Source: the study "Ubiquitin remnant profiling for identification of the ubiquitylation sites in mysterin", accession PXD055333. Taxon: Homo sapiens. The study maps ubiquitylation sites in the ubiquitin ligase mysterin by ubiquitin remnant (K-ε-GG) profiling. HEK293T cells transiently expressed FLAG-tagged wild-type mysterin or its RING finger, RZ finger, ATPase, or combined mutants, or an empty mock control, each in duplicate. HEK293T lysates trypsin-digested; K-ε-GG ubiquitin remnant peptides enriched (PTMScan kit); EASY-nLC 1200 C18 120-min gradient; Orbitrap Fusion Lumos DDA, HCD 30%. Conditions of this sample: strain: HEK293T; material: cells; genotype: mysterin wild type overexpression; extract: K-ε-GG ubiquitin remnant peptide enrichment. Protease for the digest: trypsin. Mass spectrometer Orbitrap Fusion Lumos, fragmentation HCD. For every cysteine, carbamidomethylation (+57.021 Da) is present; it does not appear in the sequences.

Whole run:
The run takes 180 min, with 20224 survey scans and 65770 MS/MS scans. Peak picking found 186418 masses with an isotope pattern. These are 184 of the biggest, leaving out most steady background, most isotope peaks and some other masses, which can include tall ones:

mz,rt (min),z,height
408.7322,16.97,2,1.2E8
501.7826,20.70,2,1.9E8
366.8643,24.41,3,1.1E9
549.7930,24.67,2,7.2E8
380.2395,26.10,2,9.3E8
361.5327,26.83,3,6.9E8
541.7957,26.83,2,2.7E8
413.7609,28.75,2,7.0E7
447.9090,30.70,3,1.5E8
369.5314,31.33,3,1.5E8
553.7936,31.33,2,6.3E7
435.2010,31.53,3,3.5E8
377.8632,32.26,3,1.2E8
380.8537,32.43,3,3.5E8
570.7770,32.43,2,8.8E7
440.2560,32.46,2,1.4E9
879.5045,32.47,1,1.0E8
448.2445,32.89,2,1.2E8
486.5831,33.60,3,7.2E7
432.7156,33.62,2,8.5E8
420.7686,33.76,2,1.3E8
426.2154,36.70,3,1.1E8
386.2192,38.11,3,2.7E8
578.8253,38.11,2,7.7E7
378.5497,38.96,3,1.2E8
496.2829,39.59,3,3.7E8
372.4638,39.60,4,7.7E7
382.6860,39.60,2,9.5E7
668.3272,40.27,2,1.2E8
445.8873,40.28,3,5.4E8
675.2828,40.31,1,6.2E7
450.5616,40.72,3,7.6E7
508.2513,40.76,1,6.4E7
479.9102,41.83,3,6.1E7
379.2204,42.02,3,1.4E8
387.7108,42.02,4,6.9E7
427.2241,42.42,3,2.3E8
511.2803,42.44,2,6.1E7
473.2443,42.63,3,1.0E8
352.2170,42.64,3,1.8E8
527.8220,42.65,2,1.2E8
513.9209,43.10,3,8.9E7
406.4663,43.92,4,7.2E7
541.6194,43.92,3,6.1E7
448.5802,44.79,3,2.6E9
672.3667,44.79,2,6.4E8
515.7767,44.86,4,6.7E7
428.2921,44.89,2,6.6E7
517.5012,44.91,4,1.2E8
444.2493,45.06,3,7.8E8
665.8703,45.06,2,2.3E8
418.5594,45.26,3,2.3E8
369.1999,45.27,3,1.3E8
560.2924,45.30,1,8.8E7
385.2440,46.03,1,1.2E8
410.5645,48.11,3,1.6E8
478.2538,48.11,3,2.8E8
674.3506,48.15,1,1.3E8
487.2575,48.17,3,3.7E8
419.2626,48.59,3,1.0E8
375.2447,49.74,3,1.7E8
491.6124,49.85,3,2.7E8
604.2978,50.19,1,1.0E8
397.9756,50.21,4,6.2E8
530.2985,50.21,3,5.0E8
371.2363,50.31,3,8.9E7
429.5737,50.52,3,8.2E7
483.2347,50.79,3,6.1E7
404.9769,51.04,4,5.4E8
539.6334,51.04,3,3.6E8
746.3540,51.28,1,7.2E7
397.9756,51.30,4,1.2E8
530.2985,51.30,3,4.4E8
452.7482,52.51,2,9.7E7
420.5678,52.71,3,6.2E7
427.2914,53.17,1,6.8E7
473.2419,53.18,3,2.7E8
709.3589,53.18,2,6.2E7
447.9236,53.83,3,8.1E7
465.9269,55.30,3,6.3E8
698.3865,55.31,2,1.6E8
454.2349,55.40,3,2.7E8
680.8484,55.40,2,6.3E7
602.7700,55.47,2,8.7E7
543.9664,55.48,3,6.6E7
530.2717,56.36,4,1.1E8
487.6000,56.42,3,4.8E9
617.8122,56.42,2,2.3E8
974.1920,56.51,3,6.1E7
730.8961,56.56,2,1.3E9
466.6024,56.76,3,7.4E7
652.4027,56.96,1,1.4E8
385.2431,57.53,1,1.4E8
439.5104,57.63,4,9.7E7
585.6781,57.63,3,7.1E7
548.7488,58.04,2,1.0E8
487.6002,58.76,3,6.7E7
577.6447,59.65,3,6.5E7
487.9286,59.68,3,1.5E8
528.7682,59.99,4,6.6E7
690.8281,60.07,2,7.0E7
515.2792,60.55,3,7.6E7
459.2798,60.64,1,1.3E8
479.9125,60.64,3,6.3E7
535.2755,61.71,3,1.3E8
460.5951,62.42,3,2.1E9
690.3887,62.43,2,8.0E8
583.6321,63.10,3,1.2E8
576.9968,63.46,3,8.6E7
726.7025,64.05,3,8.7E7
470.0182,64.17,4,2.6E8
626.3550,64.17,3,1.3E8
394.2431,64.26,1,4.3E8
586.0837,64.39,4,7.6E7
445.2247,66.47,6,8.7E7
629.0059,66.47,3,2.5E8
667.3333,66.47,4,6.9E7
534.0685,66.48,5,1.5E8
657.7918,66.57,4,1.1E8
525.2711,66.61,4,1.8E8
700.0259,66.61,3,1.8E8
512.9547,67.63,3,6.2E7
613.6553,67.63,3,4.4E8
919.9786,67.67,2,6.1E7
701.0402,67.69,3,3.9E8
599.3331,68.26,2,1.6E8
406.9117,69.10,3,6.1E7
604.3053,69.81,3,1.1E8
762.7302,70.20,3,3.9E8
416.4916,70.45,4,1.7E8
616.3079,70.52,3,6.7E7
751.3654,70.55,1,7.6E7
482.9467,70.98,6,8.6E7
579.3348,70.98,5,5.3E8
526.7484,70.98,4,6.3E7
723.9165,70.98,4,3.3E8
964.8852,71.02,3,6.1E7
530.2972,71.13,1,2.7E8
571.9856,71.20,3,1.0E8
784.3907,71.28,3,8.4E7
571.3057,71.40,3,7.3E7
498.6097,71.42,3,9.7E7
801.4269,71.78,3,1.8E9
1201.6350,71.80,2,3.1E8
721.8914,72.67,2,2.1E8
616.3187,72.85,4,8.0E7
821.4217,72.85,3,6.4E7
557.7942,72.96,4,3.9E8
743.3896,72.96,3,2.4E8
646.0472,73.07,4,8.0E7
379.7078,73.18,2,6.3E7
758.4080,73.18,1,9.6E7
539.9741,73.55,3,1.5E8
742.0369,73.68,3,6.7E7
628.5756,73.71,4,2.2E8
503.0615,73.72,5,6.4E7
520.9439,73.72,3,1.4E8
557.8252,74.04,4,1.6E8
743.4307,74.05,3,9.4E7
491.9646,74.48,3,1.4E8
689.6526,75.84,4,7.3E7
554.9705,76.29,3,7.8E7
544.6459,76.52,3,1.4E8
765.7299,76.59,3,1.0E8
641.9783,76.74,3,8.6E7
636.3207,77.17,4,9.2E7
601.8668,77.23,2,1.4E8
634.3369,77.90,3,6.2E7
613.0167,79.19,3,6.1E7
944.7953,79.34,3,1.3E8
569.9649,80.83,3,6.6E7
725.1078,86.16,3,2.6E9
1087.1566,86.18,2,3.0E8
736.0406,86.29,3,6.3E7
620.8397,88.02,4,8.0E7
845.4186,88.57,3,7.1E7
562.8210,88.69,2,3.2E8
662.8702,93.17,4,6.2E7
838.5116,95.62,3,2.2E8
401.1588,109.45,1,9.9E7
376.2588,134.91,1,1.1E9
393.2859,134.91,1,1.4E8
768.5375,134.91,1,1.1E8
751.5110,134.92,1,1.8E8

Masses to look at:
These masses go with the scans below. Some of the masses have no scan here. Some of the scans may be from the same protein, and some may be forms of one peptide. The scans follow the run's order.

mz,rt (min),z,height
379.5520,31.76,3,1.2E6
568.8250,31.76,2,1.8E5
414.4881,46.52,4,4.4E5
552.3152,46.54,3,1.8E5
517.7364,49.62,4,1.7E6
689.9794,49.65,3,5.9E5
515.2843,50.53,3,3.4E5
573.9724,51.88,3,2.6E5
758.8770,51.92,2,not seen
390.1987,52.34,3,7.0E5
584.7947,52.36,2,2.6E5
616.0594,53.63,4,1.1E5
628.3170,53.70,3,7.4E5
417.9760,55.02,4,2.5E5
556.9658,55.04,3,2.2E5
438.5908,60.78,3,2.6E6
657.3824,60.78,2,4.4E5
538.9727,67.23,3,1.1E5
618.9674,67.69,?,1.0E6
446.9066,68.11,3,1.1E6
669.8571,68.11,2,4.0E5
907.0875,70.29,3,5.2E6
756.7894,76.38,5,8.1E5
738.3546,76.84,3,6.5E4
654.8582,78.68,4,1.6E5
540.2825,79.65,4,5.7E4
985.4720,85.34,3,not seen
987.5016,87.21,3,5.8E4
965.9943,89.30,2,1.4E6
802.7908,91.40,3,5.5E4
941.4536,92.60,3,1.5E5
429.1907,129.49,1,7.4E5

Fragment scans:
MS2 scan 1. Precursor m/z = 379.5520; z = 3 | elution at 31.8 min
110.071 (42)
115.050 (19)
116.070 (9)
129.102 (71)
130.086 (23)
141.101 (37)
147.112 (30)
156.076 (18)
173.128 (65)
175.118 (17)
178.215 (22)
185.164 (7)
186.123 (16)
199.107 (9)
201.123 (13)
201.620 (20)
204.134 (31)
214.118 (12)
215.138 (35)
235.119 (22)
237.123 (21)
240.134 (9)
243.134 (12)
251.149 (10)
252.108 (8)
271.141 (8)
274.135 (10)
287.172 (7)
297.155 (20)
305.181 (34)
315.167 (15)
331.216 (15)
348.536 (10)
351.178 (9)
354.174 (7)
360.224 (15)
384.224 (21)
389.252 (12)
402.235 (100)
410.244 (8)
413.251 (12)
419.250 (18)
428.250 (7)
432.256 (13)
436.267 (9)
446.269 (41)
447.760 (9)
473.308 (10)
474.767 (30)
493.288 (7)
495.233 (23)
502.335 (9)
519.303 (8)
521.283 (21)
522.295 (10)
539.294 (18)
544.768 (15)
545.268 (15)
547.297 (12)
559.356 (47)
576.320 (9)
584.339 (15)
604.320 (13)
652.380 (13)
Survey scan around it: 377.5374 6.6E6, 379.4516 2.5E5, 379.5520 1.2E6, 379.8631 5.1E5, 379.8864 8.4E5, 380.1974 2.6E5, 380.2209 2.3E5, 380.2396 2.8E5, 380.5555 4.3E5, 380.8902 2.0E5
Best hit: LEK[GG]IHPTGK
Assignment confidence: near certain
Other candidates: nothing close
Marked peaks: imm H at 110.071, y1-H2O at 129.102, y1-NH3 at 130.086, y1 at 147.112, y2-H2O at 186.123, y4 2+ at 201.620, y2 at 204.134, a2 at 215.138, b2 at 243.134, y3-H2O at 287.172, y3 at 305.181, y4-H2O at 384.224, y4 at 402.235, y7 2+ at 447.760, internal-K[GG]IH at 493.288, y5-H2O at 521.283, y5 at 539.294, y6 at 652.380

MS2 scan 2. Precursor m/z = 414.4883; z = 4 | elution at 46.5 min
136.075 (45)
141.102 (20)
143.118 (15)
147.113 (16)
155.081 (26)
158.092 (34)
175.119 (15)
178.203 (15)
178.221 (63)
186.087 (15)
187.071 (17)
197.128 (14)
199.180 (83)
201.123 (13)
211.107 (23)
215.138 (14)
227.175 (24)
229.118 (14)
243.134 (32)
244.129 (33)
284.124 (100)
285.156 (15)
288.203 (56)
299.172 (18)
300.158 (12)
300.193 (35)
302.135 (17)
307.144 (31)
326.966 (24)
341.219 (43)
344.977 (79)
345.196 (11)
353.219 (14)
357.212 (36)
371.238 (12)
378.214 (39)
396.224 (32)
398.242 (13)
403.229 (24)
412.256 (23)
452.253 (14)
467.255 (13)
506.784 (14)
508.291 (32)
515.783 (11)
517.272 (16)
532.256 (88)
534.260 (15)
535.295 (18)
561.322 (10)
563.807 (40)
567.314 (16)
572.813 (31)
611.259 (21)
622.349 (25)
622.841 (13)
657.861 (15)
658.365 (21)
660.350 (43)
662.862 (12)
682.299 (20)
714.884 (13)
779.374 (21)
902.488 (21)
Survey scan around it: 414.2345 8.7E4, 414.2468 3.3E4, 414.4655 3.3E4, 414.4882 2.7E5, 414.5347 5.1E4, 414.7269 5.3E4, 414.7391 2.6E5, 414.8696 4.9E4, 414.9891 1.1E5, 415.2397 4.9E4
Best hit: LINAVELK[GG]KPQCK
Assignment confidence: very likely
Other candidates: nothing close
Marked peaks: y1 at 147.113, a2 at 199.180, b2 at 227.175, internal-NAV at 285.156, internal-INA at 299.172, internal-AVE at 300.158, y2 at 307.144, b3 at 341.219, internal-INAV at 398.242, b4 at 412.256, y7 2+ at 508.291, y4 at 532.256, y8-H2O 2+ at 563.807, y8 2+ at 572.813, y9 2+ at 622.349, y10 2+ at 657.861, y10 2+ M+1 at 658.365, y5 at 660.350, y11 2+ at 714.884, y6 at 902.488

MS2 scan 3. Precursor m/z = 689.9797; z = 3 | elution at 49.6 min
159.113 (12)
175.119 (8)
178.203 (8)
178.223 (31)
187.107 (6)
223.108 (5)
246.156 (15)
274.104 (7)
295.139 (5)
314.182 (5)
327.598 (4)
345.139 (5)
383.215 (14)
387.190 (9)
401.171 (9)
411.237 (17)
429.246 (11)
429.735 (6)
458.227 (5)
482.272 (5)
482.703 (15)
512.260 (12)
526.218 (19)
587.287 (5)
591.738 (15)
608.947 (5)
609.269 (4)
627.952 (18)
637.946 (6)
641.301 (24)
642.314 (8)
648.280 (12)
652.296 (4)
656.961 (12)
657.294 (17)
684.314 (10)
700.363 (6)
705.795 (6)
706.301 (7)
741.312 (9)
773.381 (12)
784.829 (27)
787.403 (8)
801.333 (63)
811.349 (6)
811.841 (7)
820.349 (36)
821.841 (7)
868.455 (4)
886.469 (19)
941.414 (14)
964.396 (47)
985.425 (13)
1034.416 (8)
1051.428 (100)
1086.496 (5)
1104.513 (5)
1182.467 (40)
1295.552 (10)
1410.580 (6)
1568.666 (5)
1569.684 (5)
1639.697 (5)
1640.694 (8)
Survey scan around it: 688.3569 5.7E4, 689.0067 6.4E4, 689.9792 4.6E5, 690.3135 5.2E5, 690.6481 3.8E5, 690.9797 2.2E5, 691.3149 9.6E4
Best hit: VSK[GG]ASADLMSYCEEHAR
Assignment confidence: near certain
Other candidates: nothing close
Marked peaks: a2 at 159.113, y1 at 175.119, b2 at 187.107, y2 at 246.156, internal-SAD at 274.104, internal-K[GG]A at 314.182, internal-ASAD at 345.139, y3 at 383.215, b7 2+ at 387.190, y6 2+ at 401.171, b3-H2O at 411.237, b3 at 429.246, b4-H2O at 482.272, y7 2+ at 482.703, y4 at 512.260, y8 2+ at 526.218, y9 2+ at 591.738, y5 at 641.301, y10 2+ at 648.280, y16 3+ at 656.961, y16 3+ M+1 at 657.294, y11 2+ at 705.795, y11 2+ M+1 at 706.301, y12 2+ at 741.312, b7 at 773.381, y13 2+ at 784.829, y6 at 801.333, y14-H2O 2+ at 811.349, y14-NH3 2+ at 811.841, y14 2+ at 820.349, b8-H2O at 868.455, b8 at 886.469, y15 2+ at 941.414, y7 at 964.396, y8 at 1051.428, y9 at 1182.467, y10 at 1295.552, y11 at 1410.580, y14 at 1639.697, y14 M+1 at 1640.694

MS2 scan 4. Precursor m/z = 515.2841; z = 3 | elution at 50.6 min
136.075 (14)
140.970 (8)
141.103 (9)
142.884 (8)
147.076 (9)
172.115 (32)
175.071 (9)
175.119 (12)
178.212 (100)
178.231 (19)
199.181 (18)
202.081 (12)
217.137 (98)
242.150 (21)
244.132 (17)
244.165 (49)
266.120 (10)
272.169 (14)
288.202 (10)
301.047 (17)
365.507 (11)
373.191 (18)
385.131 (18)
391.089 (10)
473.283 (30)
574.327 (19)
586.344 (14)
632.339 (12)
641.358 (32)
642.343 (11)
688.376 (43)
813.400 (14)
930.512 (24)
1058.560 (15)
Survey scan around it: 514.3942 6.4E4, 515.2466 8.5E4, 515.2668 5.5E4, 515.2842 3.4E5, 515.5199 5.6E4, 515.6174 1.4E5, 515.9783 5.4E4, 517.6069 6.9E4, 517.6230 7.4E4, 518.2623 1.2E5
Best hit: MIQLQK[GG]NTANIR
Assignment confidence: near certain
Other candidates: nothing close
Marked peaks: y1 at 175.119, a2 at 217.137, y2 at 288.202, b3 at 373.191, y4 at 473.283, y5 at 574.327, y10-H2O 2+ at 641.358, y6 at 688.376, y7 at 930.512, y8 at 1058.560

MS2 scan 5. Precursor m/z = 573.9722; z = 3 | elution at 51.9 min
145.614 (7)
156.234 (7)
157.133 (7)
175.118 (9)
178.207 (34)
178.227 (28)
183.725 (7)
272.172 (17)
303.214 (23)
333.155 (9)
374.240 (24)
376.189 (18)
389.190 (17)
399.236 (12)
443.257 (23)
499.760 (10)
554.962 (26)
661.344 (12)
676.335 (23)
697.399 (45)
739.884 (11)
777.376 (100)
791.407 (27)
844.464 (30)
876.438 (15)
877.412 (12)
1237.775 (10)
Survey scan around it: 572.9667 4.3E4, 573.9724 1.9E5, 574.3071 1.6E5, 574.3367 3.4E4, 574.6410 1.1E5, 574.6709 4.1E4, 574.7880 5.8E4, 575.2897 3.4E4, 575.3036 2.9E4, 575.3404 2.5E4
Best hit: K[GG]GVAINFVTEEDKR
Assignment confidence: near certain
Other candidates: nothing close
Marked peaks: y1 at 175.118, a2 at 272.172, y2 at 303.214, y6 2+ at 389.190, b3 at 399.236, y11 2+ at 661.344, y5 at 676.335, b6 at 697.399, y6 at 777.376, b7 at 844.464, y7 at 876.438

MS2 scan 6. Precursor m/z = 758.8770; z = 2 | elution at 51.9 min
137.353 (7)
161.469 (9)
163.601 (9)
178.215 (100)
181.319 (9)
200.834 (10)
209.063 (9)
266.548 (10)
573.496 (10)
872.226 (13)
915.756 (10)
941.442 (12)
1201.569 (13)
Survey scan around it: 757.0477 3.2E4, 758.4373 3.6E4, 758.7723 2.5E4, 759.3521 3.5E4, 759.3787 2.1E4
Best hit: ITTPYMTK[GG]YER
Assignment confidence: toss-up
Other candidates: nothing close
Marked peaks: y6 at 941.442, y8 at 1201.569

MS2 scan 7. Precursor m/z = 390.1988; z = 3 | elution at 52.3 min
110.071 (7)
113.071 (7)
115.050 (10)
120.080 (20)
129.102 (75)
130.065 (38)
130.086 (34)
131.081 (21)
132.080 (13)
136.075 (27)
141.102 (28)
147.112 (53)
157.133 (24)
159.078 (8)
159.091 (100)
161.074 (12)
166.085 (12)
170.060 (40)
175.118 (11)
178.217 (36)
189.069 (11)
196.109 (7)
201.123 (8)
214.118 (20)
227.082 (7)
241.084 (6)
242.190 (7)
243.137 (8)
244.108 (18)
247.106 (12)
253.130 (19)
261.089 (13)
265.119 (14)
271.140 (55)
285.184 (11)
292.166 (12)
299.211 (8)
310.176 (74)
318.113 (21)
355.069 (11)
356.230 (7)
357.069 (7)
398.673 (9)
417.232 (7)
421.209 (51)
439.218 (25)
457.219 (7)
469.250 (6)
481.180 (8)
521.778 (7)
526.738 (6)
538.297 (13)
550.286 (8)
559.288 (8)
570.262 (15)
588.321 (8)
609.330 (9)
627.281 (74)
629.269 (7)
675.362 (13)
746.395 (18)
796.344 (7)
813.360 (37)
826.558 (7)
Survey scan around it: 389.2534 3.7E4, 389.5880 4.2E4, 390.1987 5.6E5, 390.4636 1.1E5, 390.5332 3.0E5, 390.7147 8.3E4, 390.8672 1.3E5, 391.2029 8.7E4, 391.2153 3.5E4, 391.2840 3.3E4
Best hit: LK[GG]WGMEYK
Assignment confidence: near certain
Other candidates: nothing close
Marked peaks: y1-H2O at 129.102, y1-NH3 at 130.086, imm Y at 136.075, y1 at 147.112, imm W at 159.091, internal-GM-CO at 161.074, internal-GM at 189.069, internal-WG at 244.108, internal-ME at 261.089, y2-H2O at 292.166, y2 at 310.176, internal-GME at 318.113, b2 at 356.230, y6-NH3 2+ at 398.673, y3-H2O at 421.209, y3 at 439.218, y4 at 570.262, y5 at 627.281, y6 at 813.360

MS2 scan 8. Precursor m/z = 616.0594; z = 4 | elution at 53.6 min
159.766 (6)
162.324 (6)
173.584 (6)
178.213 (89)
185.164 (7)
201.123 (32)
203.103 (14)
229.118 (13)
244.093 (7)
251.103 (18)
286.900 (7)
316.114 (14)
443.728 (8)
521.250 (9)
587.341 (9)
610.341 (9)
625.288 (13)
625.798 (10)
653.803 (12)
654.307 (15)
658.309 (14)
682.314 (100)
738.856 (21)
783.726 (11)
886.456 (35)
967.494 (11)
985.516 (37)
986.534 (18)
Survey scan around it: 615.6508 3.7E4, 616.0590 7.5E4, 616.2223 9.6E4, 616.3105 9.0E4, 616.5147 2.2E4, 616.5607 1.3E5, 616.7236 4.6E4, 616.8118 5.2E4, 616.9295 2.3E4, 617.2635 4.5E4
Best hit: LGTEKEVEVIGGADK[GG]YHSVCR
Assignment confidence: very likely
Other candidates: nothing close
Marked peaks: internal-EV-CO at 201.123, internal-EV at 229.118, internal-GAD at 244.093, b8 2+ at 443.728, y4 at 521.250, y9 2+ at 625.288, y10 2+ at 653.803, y10 2+ M+1 at 654.307, y5 at 658.309, y11 2+ at 682.314, y12 2+ at 738.856, b8 at 886.456, b9 at 985.516

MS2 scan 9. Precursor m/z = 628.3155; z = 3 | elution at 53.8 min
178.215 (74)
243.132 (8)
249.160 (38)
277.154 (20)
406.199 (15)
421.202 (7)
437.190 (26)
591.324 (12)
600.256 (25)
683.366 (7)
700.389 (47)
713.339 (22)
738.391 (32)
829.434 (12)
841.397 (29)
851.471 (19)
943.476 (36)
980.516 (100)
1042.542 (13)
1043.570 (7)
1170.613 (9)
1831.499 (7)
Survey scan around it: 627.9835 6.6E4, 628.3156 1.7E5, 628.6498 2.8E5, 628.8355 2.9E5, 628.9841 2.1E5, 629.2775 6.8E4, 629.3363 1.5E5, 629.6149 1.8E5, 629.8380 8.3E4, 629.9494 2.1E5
Best hit: HGNQYIQVNEPWK[GG]R
Assignment confidence: near certain
Other candidates: nothing close
Marked peaks: internal-YI-CO at 249.160, internal-YI at 277.154, b7 2+ at 421.202, b4 at 437.190, b5 at 600.256, y4-NH3 at 683.366, y4 at 700.389, b6 at 713.339, y5 at 829.434, b7 at 841.397, y6 at 943.476, y7 at 1042.542, y8 at 1170.613

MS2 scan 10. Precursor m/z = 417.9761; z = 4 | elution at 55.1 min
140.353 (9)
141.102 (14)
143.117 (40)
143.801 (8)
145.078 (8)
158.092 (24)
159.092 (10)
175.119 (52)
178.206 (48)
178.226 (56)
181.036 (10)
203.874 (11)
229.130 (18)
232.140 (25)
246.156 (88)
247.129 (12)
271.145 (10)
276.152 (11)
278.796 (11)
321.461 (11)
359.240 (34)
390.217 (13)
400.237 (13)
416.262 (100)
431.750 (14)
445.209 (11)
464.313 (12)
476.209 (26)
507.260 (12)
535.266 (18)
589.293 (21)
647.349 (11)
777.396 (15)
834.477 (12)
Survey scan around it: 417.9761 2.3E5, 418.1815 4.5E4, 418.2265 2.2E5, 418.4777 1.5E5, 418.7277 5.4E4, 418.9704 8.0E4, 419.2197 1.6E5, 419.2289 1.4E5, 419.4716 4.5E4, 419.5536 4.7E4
Best hit: SPNHVK[GG]ITDFGLAR
Assignment confidence: very likely
Other candidates: nothing close
Marked peaks: y1-NH3 at 158.092, y1 at 175.119, y2-NH3 at 229.130, y2 at 246.156, y3 at 359.240, y4 at 416.262, b5 at 535.266, b6 at 777.396

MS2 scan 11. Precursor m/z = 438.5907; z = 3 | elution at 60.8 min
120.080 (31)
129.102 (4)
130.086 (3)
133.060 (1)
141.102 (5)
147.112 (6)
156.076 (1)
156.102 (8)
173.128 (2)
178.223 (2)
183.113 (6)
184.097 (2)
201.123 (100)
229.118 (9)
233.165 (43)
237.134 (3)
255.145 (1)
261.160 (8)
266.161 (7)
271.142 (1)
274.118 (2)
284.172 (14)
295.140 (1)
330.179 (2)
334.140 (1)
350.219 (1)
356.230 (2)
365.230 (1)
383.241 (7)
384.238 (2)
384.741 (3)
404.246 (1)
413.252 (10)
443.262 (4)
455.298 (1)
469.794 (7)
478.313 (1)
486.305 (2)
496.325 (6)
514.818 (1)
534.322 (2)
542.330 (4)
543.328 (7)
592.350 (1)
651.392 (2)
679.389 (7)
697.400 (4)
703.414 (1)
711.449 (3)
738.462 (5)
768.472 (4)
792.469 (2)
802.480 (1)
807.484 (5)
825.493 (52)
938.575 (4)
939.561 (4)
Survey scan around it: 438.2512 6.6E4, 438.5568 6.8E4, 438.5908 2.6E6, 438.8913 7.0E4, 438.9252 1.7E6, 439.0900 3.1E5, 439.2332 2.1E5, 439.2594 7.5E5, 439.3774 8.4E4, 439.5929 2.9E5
Best hit: DIFISK[GG]IVHK
Assignment confidence: near certain
Other candidates: nothing close
Marked peaks: imm F at 120.080, y1-H2O at 129.102, y1-NH3 at 130.086, y1 at 147.112, a2 at 201.123, b2 at 229.118, internal-IF-CO at 233.165, internal-VH at 237.134, internal-IF at 261.160, y2-H2O at 266.161, y2 at 284.172, internal-SK[GG] at 330.179, internal-IVH at 350.219, internal-K[GG]I at 356.230, y3-H2O at 365.230, y3 at 383.241, y6-H2O 2+ at 404.246, y6 2+ at 413.252, internal-ISK[GG] at 443.262, internal-K[GG]IV at 455.298, y7 2+ at 469.794, y4-H2O at 478.313, y4 at 496.325, y8-H2O 2+ at 534.322, internal-SK[GG]IV at 542.330, y8 2+ at 543.328, y5 at 738.462, y6-H2O at 807.484, y6 at 825.493, y7 at 938.575

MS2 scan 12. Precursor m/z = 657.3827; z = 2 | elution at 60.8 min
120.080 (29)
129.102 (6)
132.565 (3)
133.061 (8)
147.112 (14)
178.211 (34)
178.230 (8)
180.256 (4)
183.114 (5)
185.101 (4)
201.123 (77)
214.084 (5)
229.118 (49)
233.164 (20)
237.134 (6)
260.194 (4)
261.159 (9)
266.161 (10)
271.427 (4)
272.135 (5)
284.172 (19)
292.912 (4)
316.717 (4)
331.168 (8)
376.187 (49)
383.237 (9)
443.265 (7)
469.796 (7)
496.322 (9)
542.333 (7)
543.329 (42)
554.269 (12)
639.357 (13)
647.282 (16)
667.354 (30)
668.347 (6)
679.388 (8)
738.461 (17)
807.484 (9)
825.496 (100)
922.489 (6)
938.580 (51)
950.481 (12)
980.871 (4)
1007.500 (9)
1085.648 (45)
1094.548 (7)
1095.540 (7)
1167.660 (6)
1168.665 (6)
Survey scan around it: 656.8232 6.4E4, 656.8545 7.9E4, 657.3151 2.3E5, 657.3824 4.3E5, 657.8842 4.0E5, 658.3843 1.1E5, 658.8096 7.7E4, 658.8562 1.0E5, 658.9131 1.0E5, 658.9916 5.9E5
The same neutral mass as scan 11, at another charge and at about the same time. Shared peaks include that scan's y2, y3, y4, y5, y6, y7, y7 2+ and y8 2+.
Best hit: DIFISK[GG]IVHK
Assignment confidence: near certain
Other candidates: nothing close
Marked peaks: imm F at 120.080, y1-H2O at 129.102, y1 at 147.112, a2 at 201.123, b2 at 229.118, internal-IF-CO at 233.164, internal-VH at 237.134, internal-IF at 261.159, y2-H2O at 266.161, y2 at 284.172, b3 at 376.187, y3 at 383.237, internal-ISK[GG] at 443.265, y7 2+ at 469.796, y4 at 496.322, internal-SK[GG]IV at 542.333, y8 2+ at 543.329, y5 at 738.461, y6-H2O at 807.484, y6 at 825.496, y7 at 938.580, y8 at 1085.648, b9 at 1167.660, b9 M+1 at 1168.665

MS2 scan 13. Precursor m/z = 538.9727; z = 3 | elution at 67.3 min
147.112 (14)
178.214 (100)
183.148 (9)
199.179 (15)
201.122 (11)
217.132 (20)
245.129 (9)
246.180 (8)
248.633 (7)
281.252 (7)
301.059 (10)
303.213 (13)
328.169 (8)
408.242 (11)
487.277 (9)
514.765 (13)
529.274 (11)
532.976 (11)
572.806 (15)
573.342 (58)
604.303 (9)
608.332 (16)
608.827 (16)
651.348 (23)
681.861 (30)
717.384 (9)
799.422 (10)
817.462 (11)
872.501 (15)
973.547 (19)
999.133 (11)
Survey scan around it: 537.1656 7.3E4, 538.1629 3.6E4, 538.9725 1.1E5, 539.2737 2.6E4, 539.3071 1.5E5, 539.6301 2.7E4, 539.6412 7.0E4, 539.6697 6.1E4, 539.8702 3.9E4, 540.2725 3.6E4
Best hit: PFLNGLTGK[GG]PVMVK
Assignment confidence: near certain
Other candidates: nothing close
Marked peaks: y1 at 147.112, a2 at 217.132, b2 at 245.129, y2 at 246.180, internal-PVM at 328.169, y6 2+ at 408.242, y8 2+ at 487.277, b5 at 529.274, y5 at 573.342, y7 at 872.501, y8 at 973.547

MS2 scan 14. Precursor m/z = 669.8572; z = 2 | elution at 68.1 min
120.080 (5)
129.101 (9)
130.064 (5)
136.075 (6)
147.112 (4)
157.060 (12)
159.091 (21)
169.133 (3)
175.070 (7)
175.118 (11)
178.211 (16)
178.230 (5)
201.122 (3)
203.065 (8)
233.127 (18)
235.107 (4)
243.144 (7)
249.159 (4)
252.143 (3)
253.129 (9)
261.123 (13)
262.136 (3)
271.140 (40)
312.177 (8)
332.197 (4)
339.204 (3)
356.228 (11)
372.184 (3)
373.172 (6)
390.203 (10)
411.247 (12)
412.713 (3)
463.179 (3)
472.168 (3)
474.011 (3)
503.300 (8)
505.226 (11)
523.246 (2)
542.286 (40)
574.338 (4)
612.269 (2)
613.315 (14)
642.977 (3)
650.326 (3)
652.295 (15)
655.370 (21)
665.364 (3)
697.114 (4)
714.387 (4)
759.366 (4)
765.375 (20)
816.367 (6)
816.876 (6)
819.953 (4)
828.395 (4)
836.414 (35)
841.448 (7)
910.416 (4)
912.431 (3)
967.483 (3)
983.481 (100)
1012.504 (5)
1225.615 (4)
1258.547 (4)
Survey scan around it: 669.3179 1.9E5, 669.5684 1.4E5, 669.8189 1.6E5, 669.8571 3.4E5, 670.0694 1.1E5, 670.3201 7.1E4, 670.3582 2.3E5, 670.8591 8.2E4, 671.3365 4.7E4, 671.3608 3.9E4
Best hit: LK[GG]FALFDQDK
Assignment confidence: near certain
Other candidates: nothing close
Marked peaks: imm F at 120.080, y1-H2O at 129.101, y1 at 147.112, y2 at 262.136, internal-FAL at 332.197, b2-NH3 at 339.204, b2 at 356.228, y3-H2O at 372.184, y3-NH3 at 373.172, y3 at 390.203, b3 at 503.300, y4 at 505.226, b4 at 574.338, y9 2+ at 613.315, y5 at 652.295, y6 at 765.375, y7 at 836.414, y8 at 983.481, y9 at 1225.615

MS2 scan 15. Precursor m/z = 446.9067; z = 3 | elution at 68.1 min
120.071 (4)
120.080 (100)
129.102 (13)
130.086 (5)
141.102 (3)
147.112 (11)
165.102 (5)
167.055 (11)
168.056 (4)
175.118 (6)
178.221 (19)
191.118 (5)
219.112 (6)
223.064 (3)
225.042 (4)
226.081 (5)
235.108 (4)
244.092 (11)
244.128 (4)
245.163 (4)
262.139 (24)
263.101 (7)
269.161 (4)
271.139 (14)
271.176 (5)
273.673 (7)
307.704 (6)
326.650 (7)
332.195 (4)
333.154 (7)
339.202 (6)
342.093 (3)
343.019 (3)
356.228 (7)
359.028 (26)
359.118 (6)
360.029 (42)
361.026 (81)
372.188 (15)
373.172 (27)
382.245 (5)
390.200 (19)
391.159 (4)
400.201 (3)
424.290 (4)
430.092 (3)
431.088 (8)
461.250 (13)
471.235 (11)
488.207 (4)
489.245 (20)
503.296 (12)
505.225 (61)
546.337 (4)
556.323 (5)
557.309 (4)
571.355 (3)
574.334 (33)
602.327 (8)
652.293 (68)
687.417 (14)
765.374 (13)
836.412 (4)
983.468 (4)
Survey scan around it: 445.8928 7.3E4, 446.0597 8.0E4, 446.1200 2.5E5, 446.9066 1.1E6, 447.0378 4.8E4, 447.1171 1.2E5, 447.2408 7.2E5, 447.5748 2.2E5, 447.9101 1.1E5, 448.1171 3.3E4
Same neutral mass as scan 14, at another charge and at about the same time. Recurring here: scan 14's b4, y1, y2, y3, y4, y5, y6 and y7.
Best hit: LK[GG]FALFDQDK
Assignment confidence: near certain
Other candidates: nothing close
Marked peaks: imm F at 120.080, y1-H2O at 129.102, y1-NH3 at 130.086, y1 at 147.112, internal-FA-CO at 191.118, internal-FA at 219.112, internal-FD-CO at 235.108, internal-DQ at 244.092, y2-H2O at 244.128, y2 at 262.139, internal-FD at 263.101, y5 2+ at 326.650, internal-FAL at 332.195, b2-NH3 at 339.202, b2 at 356.228, internal-DQD at 359.118, y3-H2O at 372.188, y3-NH3 at 373.172, y3 at 390.200, internal-FDQ at 391.159, internal-K[GG]FA at 461.250, b3 at 503.296, y4 at 505.225, a4 at 546.337, b4-H2O at 556.323, b4-NH3 at 557.309, b4 at 574.334, y5 at 652.293, b5 at 687.417, y6 at 765.374, y7 at 836.412

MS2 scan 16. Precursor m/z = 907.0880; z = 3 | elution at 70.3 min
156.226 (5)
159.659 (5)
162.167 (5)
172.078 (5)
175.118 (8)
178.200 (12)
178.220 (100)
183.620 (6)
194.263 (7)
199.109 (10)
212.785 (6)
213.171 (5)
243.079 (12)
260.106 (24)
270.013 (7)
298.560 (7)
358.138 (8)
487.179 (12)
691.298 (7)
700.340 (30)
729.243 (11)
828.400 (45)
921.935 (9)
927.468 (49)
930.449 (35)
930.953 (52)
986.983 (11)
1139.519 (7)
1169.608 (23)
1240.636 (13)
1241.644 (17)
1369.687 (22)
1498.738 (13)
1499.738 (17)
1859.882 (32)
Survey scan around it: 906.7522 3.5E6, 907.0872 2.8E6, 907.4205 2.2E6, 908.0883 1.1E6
Best hit: no peptide assigned

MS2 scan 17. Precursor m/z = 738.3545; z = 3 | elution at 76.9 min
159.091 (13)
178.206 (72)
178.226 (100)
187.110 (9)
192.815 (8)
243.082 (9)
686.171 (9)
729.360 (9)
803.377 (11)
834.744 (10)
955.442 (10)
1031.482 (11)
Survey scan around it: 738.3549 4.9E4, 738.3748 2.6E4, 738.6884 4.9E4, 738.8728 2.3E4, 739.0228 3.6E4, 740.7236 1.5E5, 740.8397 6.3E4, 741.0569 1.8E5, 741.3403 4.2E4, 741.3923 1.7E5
Best hit: WWK[GG]NPEQVDLYQFM[Oxidation]AK
Assignment confidence: very likely
Other candidates: nothing close
Marked peaks: imm W at 159.091, b4 at 729.360, y6 at 803.377, b6 at 955.442, y8 at 1031.482

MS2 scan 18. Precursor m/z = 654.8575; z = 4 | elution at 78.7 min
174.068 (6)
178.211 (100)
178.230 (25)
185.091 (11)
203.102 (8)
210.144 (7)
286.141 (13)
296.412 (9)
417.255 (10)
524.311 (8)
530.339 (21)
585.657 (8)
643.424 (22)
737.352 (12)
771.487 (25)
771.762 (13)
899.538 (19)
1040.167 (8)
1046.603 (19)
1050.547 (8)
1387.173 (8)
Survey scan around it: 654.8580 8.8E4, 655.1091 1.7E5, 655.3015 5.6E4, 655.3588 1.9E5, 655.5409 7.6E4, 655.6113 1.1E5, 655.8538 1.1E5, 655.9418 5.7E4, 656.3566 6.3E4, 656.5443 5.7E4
Best hit: TTTPQQTK[GG]ITQDIFQQLLK[GG]R
Assignment confidence: long shot
Other candidates: nothing close
Marked peaks: b2-H2O at 185.091, b2 at 203.102, b3-H2O at 286.141, y2 at 417.255, y3 at 530.339, y4 at 643.424, y5 at 771.487, y17 3+ at 771.762, y6 at 899.538, y7 at 1046.603

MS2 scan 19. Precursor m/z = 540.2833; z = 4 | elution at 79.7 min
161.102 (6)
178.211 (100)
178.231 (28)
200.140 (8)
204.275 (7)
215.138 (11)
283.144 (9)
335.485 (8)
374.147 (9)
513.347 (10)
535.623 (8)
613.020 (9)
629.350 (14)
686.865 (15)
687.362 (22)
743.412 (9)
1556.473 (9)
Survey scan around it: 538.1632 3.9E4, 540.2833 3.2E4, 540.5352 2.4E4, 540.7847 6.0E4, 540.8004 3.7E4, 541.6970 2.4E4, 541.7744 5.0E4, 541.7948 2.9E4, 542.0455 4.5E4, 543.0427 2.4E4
Best hit: CNVWILDGDLYHK[GG]GLLK
Assignment confidence: likely
Other candidates: CNVWILDGDLYHKGLLK[GG] [long shot]
Marked peaks (first sequence): b3 at 374.147, y10 2+ at 629.350, y11 2+ at 686.865, y11 2+ M+1 at 687.362, y12 2+ at 743.412

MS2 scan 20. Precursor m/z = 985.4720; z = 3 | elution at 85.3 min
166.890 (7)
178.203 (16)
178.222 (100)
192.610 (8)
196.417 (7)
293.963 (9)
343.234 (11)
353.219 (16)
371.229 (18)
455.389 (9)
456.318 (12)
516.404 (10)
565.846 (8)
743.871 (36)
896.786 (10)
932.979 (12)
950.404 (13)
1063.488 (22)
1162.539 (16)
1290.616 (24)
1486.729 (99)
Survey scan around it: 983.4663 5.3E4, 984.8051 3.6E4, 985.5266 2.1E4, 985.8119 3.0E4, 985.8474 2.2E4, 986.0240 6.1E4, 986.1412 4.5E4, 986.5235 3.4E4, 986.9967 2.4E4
Best hit: none found

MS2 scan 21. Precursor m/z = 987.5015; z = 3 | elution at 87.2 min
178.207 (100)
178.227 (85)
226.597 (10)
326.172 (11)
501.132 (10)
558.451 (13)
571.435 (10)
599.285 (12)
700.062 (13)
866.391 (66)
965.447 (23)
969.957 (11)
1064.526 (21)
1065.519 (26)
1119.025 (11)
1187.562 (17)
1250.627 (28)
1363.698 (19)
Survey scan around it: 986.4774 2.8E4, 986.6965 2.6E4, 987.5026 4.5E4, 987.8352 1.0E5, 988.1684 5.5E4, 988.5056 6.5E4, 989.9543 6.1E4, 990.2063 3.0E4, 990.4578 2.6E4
Best hit: ETLPSIWDSPTK[GG]QLSVVVPSYNEEK
Assignment confidence: toss-up
Other candidates: nothing close
Marked peaks: b3-H2O at 326.172, internal-PSIWD at 599.285, y7 at 866.391, y8 at 965.447, y9 at 1064.526, y9 M+1 at 1065.519, y11 at 1250.627, y12 at 1363.698

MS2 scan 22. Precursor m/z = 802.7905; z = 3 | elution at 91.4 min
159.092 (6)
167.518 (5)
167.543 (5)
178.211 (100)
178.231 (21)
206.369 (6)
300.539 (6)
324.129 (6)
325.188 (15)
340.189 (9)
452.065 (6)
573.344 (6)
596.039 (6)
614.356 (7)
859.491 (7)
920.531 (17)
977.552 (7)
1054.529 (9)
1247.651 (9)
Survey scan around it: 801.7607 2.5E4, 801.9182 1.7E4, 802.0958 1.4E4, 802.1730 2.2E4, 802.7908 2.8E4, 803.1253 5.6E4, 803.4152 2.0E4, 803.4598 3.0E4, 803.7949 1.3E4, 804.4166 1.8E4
Best hit: [Acetyl]-SLPLNPKPFLNGLTGK[GG]PVMVK
Assignment confidence: long shot
Other candidates: [Acetyl]-SLPLNPK[GG]PFLNGLTGKPVMVK [long shot]
Marked peaks (first sequence): b3 at 340.189, y5 at 573.344, y16 2+ at 920.531, y17 2+ at 977.552

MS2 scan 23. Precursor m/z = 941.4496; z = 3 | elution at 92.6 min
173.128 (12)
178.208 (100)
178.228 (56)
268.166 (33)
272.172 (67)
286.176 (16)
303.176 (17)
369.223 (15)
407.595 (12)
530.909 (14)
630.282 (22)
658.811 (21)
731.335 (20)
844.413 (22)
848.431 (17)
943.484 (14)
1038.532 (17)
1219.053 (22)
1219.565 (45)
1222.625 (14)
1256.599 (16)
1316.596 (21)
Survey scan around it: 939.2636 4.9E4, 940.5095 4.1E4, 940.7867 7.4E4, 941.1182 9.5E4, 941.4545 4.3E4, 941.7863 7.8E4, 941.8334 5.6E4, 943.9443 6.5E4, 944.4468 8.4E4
Best hit: AGMFVSK[GG]FFGGYVPEM[Oxidation]VLTPDDQR picked at isotope +1
Assignment confidence: very likely
Other candidates: nothing close
Marked peaks: y2 at 303.176, y5 at 630.282, y11 2+ at 658.811, y6 at 731.335, y7 at 844.413, y8 at 943.484, y10 at 1219.565, y11 at 1316.596

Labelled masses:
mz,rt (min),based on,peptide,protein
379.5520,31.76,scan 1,LEK[GG]IHPTGK,RPA3
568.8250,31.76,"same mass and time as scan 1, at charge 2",LEK[GG]IHPTGK,RPA3
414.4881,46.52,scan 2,LINAVELK[GG]KPQCK,MARS1
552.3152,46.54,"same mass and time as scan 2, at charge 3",LINAVELK[GG]KPQCK,MARS1
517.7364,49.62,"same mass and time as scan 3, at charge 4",VSK[GG]ASADLMSYCEEHAR,GNG12
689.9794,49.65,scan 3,VSK[GG]ASADLMSYCEEHAR,GNG12
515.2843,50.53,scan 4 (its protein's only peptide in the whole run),MIQLQK[GG]NTANIR,EFL1 (rests on one peptide)
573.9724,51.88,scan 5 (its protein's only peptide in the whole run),K[GG]GVAINFVTEEDKR,EIF4A2 (rests on one peptide)
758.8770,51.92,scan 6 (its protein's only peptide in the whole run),ITTPYMTK[GG]YER (uncertain),"POLR2F, if the peptide is right (rests on one peptide)"
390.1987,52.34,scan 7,LK[GG]WGMEYK,SNRPF
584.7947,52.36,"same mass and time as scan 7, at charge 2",LK[GG]WGMEYK,SNRPF
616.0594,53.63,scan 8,LGTEKEVEVIGGADK[GG]YHSVCR,TK1
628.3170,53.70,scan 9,HGNQYIQVNEPWK[GG]R,MARS1
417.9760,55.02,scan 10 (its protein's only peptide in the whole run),SPNHVK[GG]ITDFGLAR,ERBB2 (or a close relative) (rests on one peptide)
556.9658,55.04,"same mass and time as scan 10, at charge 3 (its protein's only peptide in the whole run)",SPNHVK[GG]ITDFGLAR,ERBB2 (or a close relative) (rests on one peptide)
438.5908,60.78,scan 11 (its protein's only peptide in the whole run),DIFISK[GG]IVHK,SERPINB1 (rests on one peptide)
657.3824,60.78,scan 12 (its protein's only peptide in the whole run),DIFISK[GG]IVHK,SERPINB1 (rests on one peptide)
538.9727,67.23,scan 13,PFLNGLTGK[GG]PVMVK,SNRPF
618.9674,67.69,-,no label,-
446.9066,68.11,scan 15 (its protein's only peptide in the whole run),LK[GG]FALFDQDK,CPNE2 (rests on one peptide)
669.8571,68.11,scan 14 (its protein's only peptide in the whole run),LK[GG]FALFDQDK,CPNE2 (rests on one peptide)
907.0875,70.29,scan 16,no label,-
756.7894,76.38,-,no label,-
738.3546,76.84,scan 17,WWK[GG]NPEQVDLYQFM[Oxidation]AK,MARS1
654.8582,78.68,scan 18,TTTPQQTK[GG]ITQDIFQQLLK[GG]R (only a guess),"MARS1, if the peptide is right"
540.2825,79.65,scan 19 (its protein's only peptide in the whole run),CNVWILDGDLYHK[GG]GLLK (site uncertain),DYNC1LI1 (or a close relative) (rests on one peptide)
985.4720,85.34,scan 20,no label,-
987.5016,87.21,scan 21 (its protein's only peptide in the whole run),ETLPSIWDSPTK[GG]QLSVVVPSYNEEK (uncertain),"ALG5, if the peptide is right (rests on one peptide)"
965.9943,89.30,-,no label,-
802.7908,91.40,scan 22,[Acetyl]-SLPLNPKPFLNGLTGK[GG]PVMVK (only a guess),"SNRPF, if the peptide is right"
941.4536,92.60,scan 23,AGMFVSK[GG]FFGGYVPEM[Oxidation]VLTPDDQR picked at isotope +1,MARS1
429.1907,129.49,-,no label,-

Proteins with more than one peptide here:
- Scans 2, 9, 17 and 23: 4 peptides of Methionine--tRNA ligase, cytoplasmic (MARS1, P56192). These scans cover residues 424-436, 539-554, 657-680 and 714-727 of its 900 residues. Scan 18 may belong here too.
- Scans 7 and 13: 2 peptides of Small nuclear ribonucleoprotein F (SNRPF, P62306). These scans cover residues 9-30 of its 86 residues. Scan 22 may belong here too.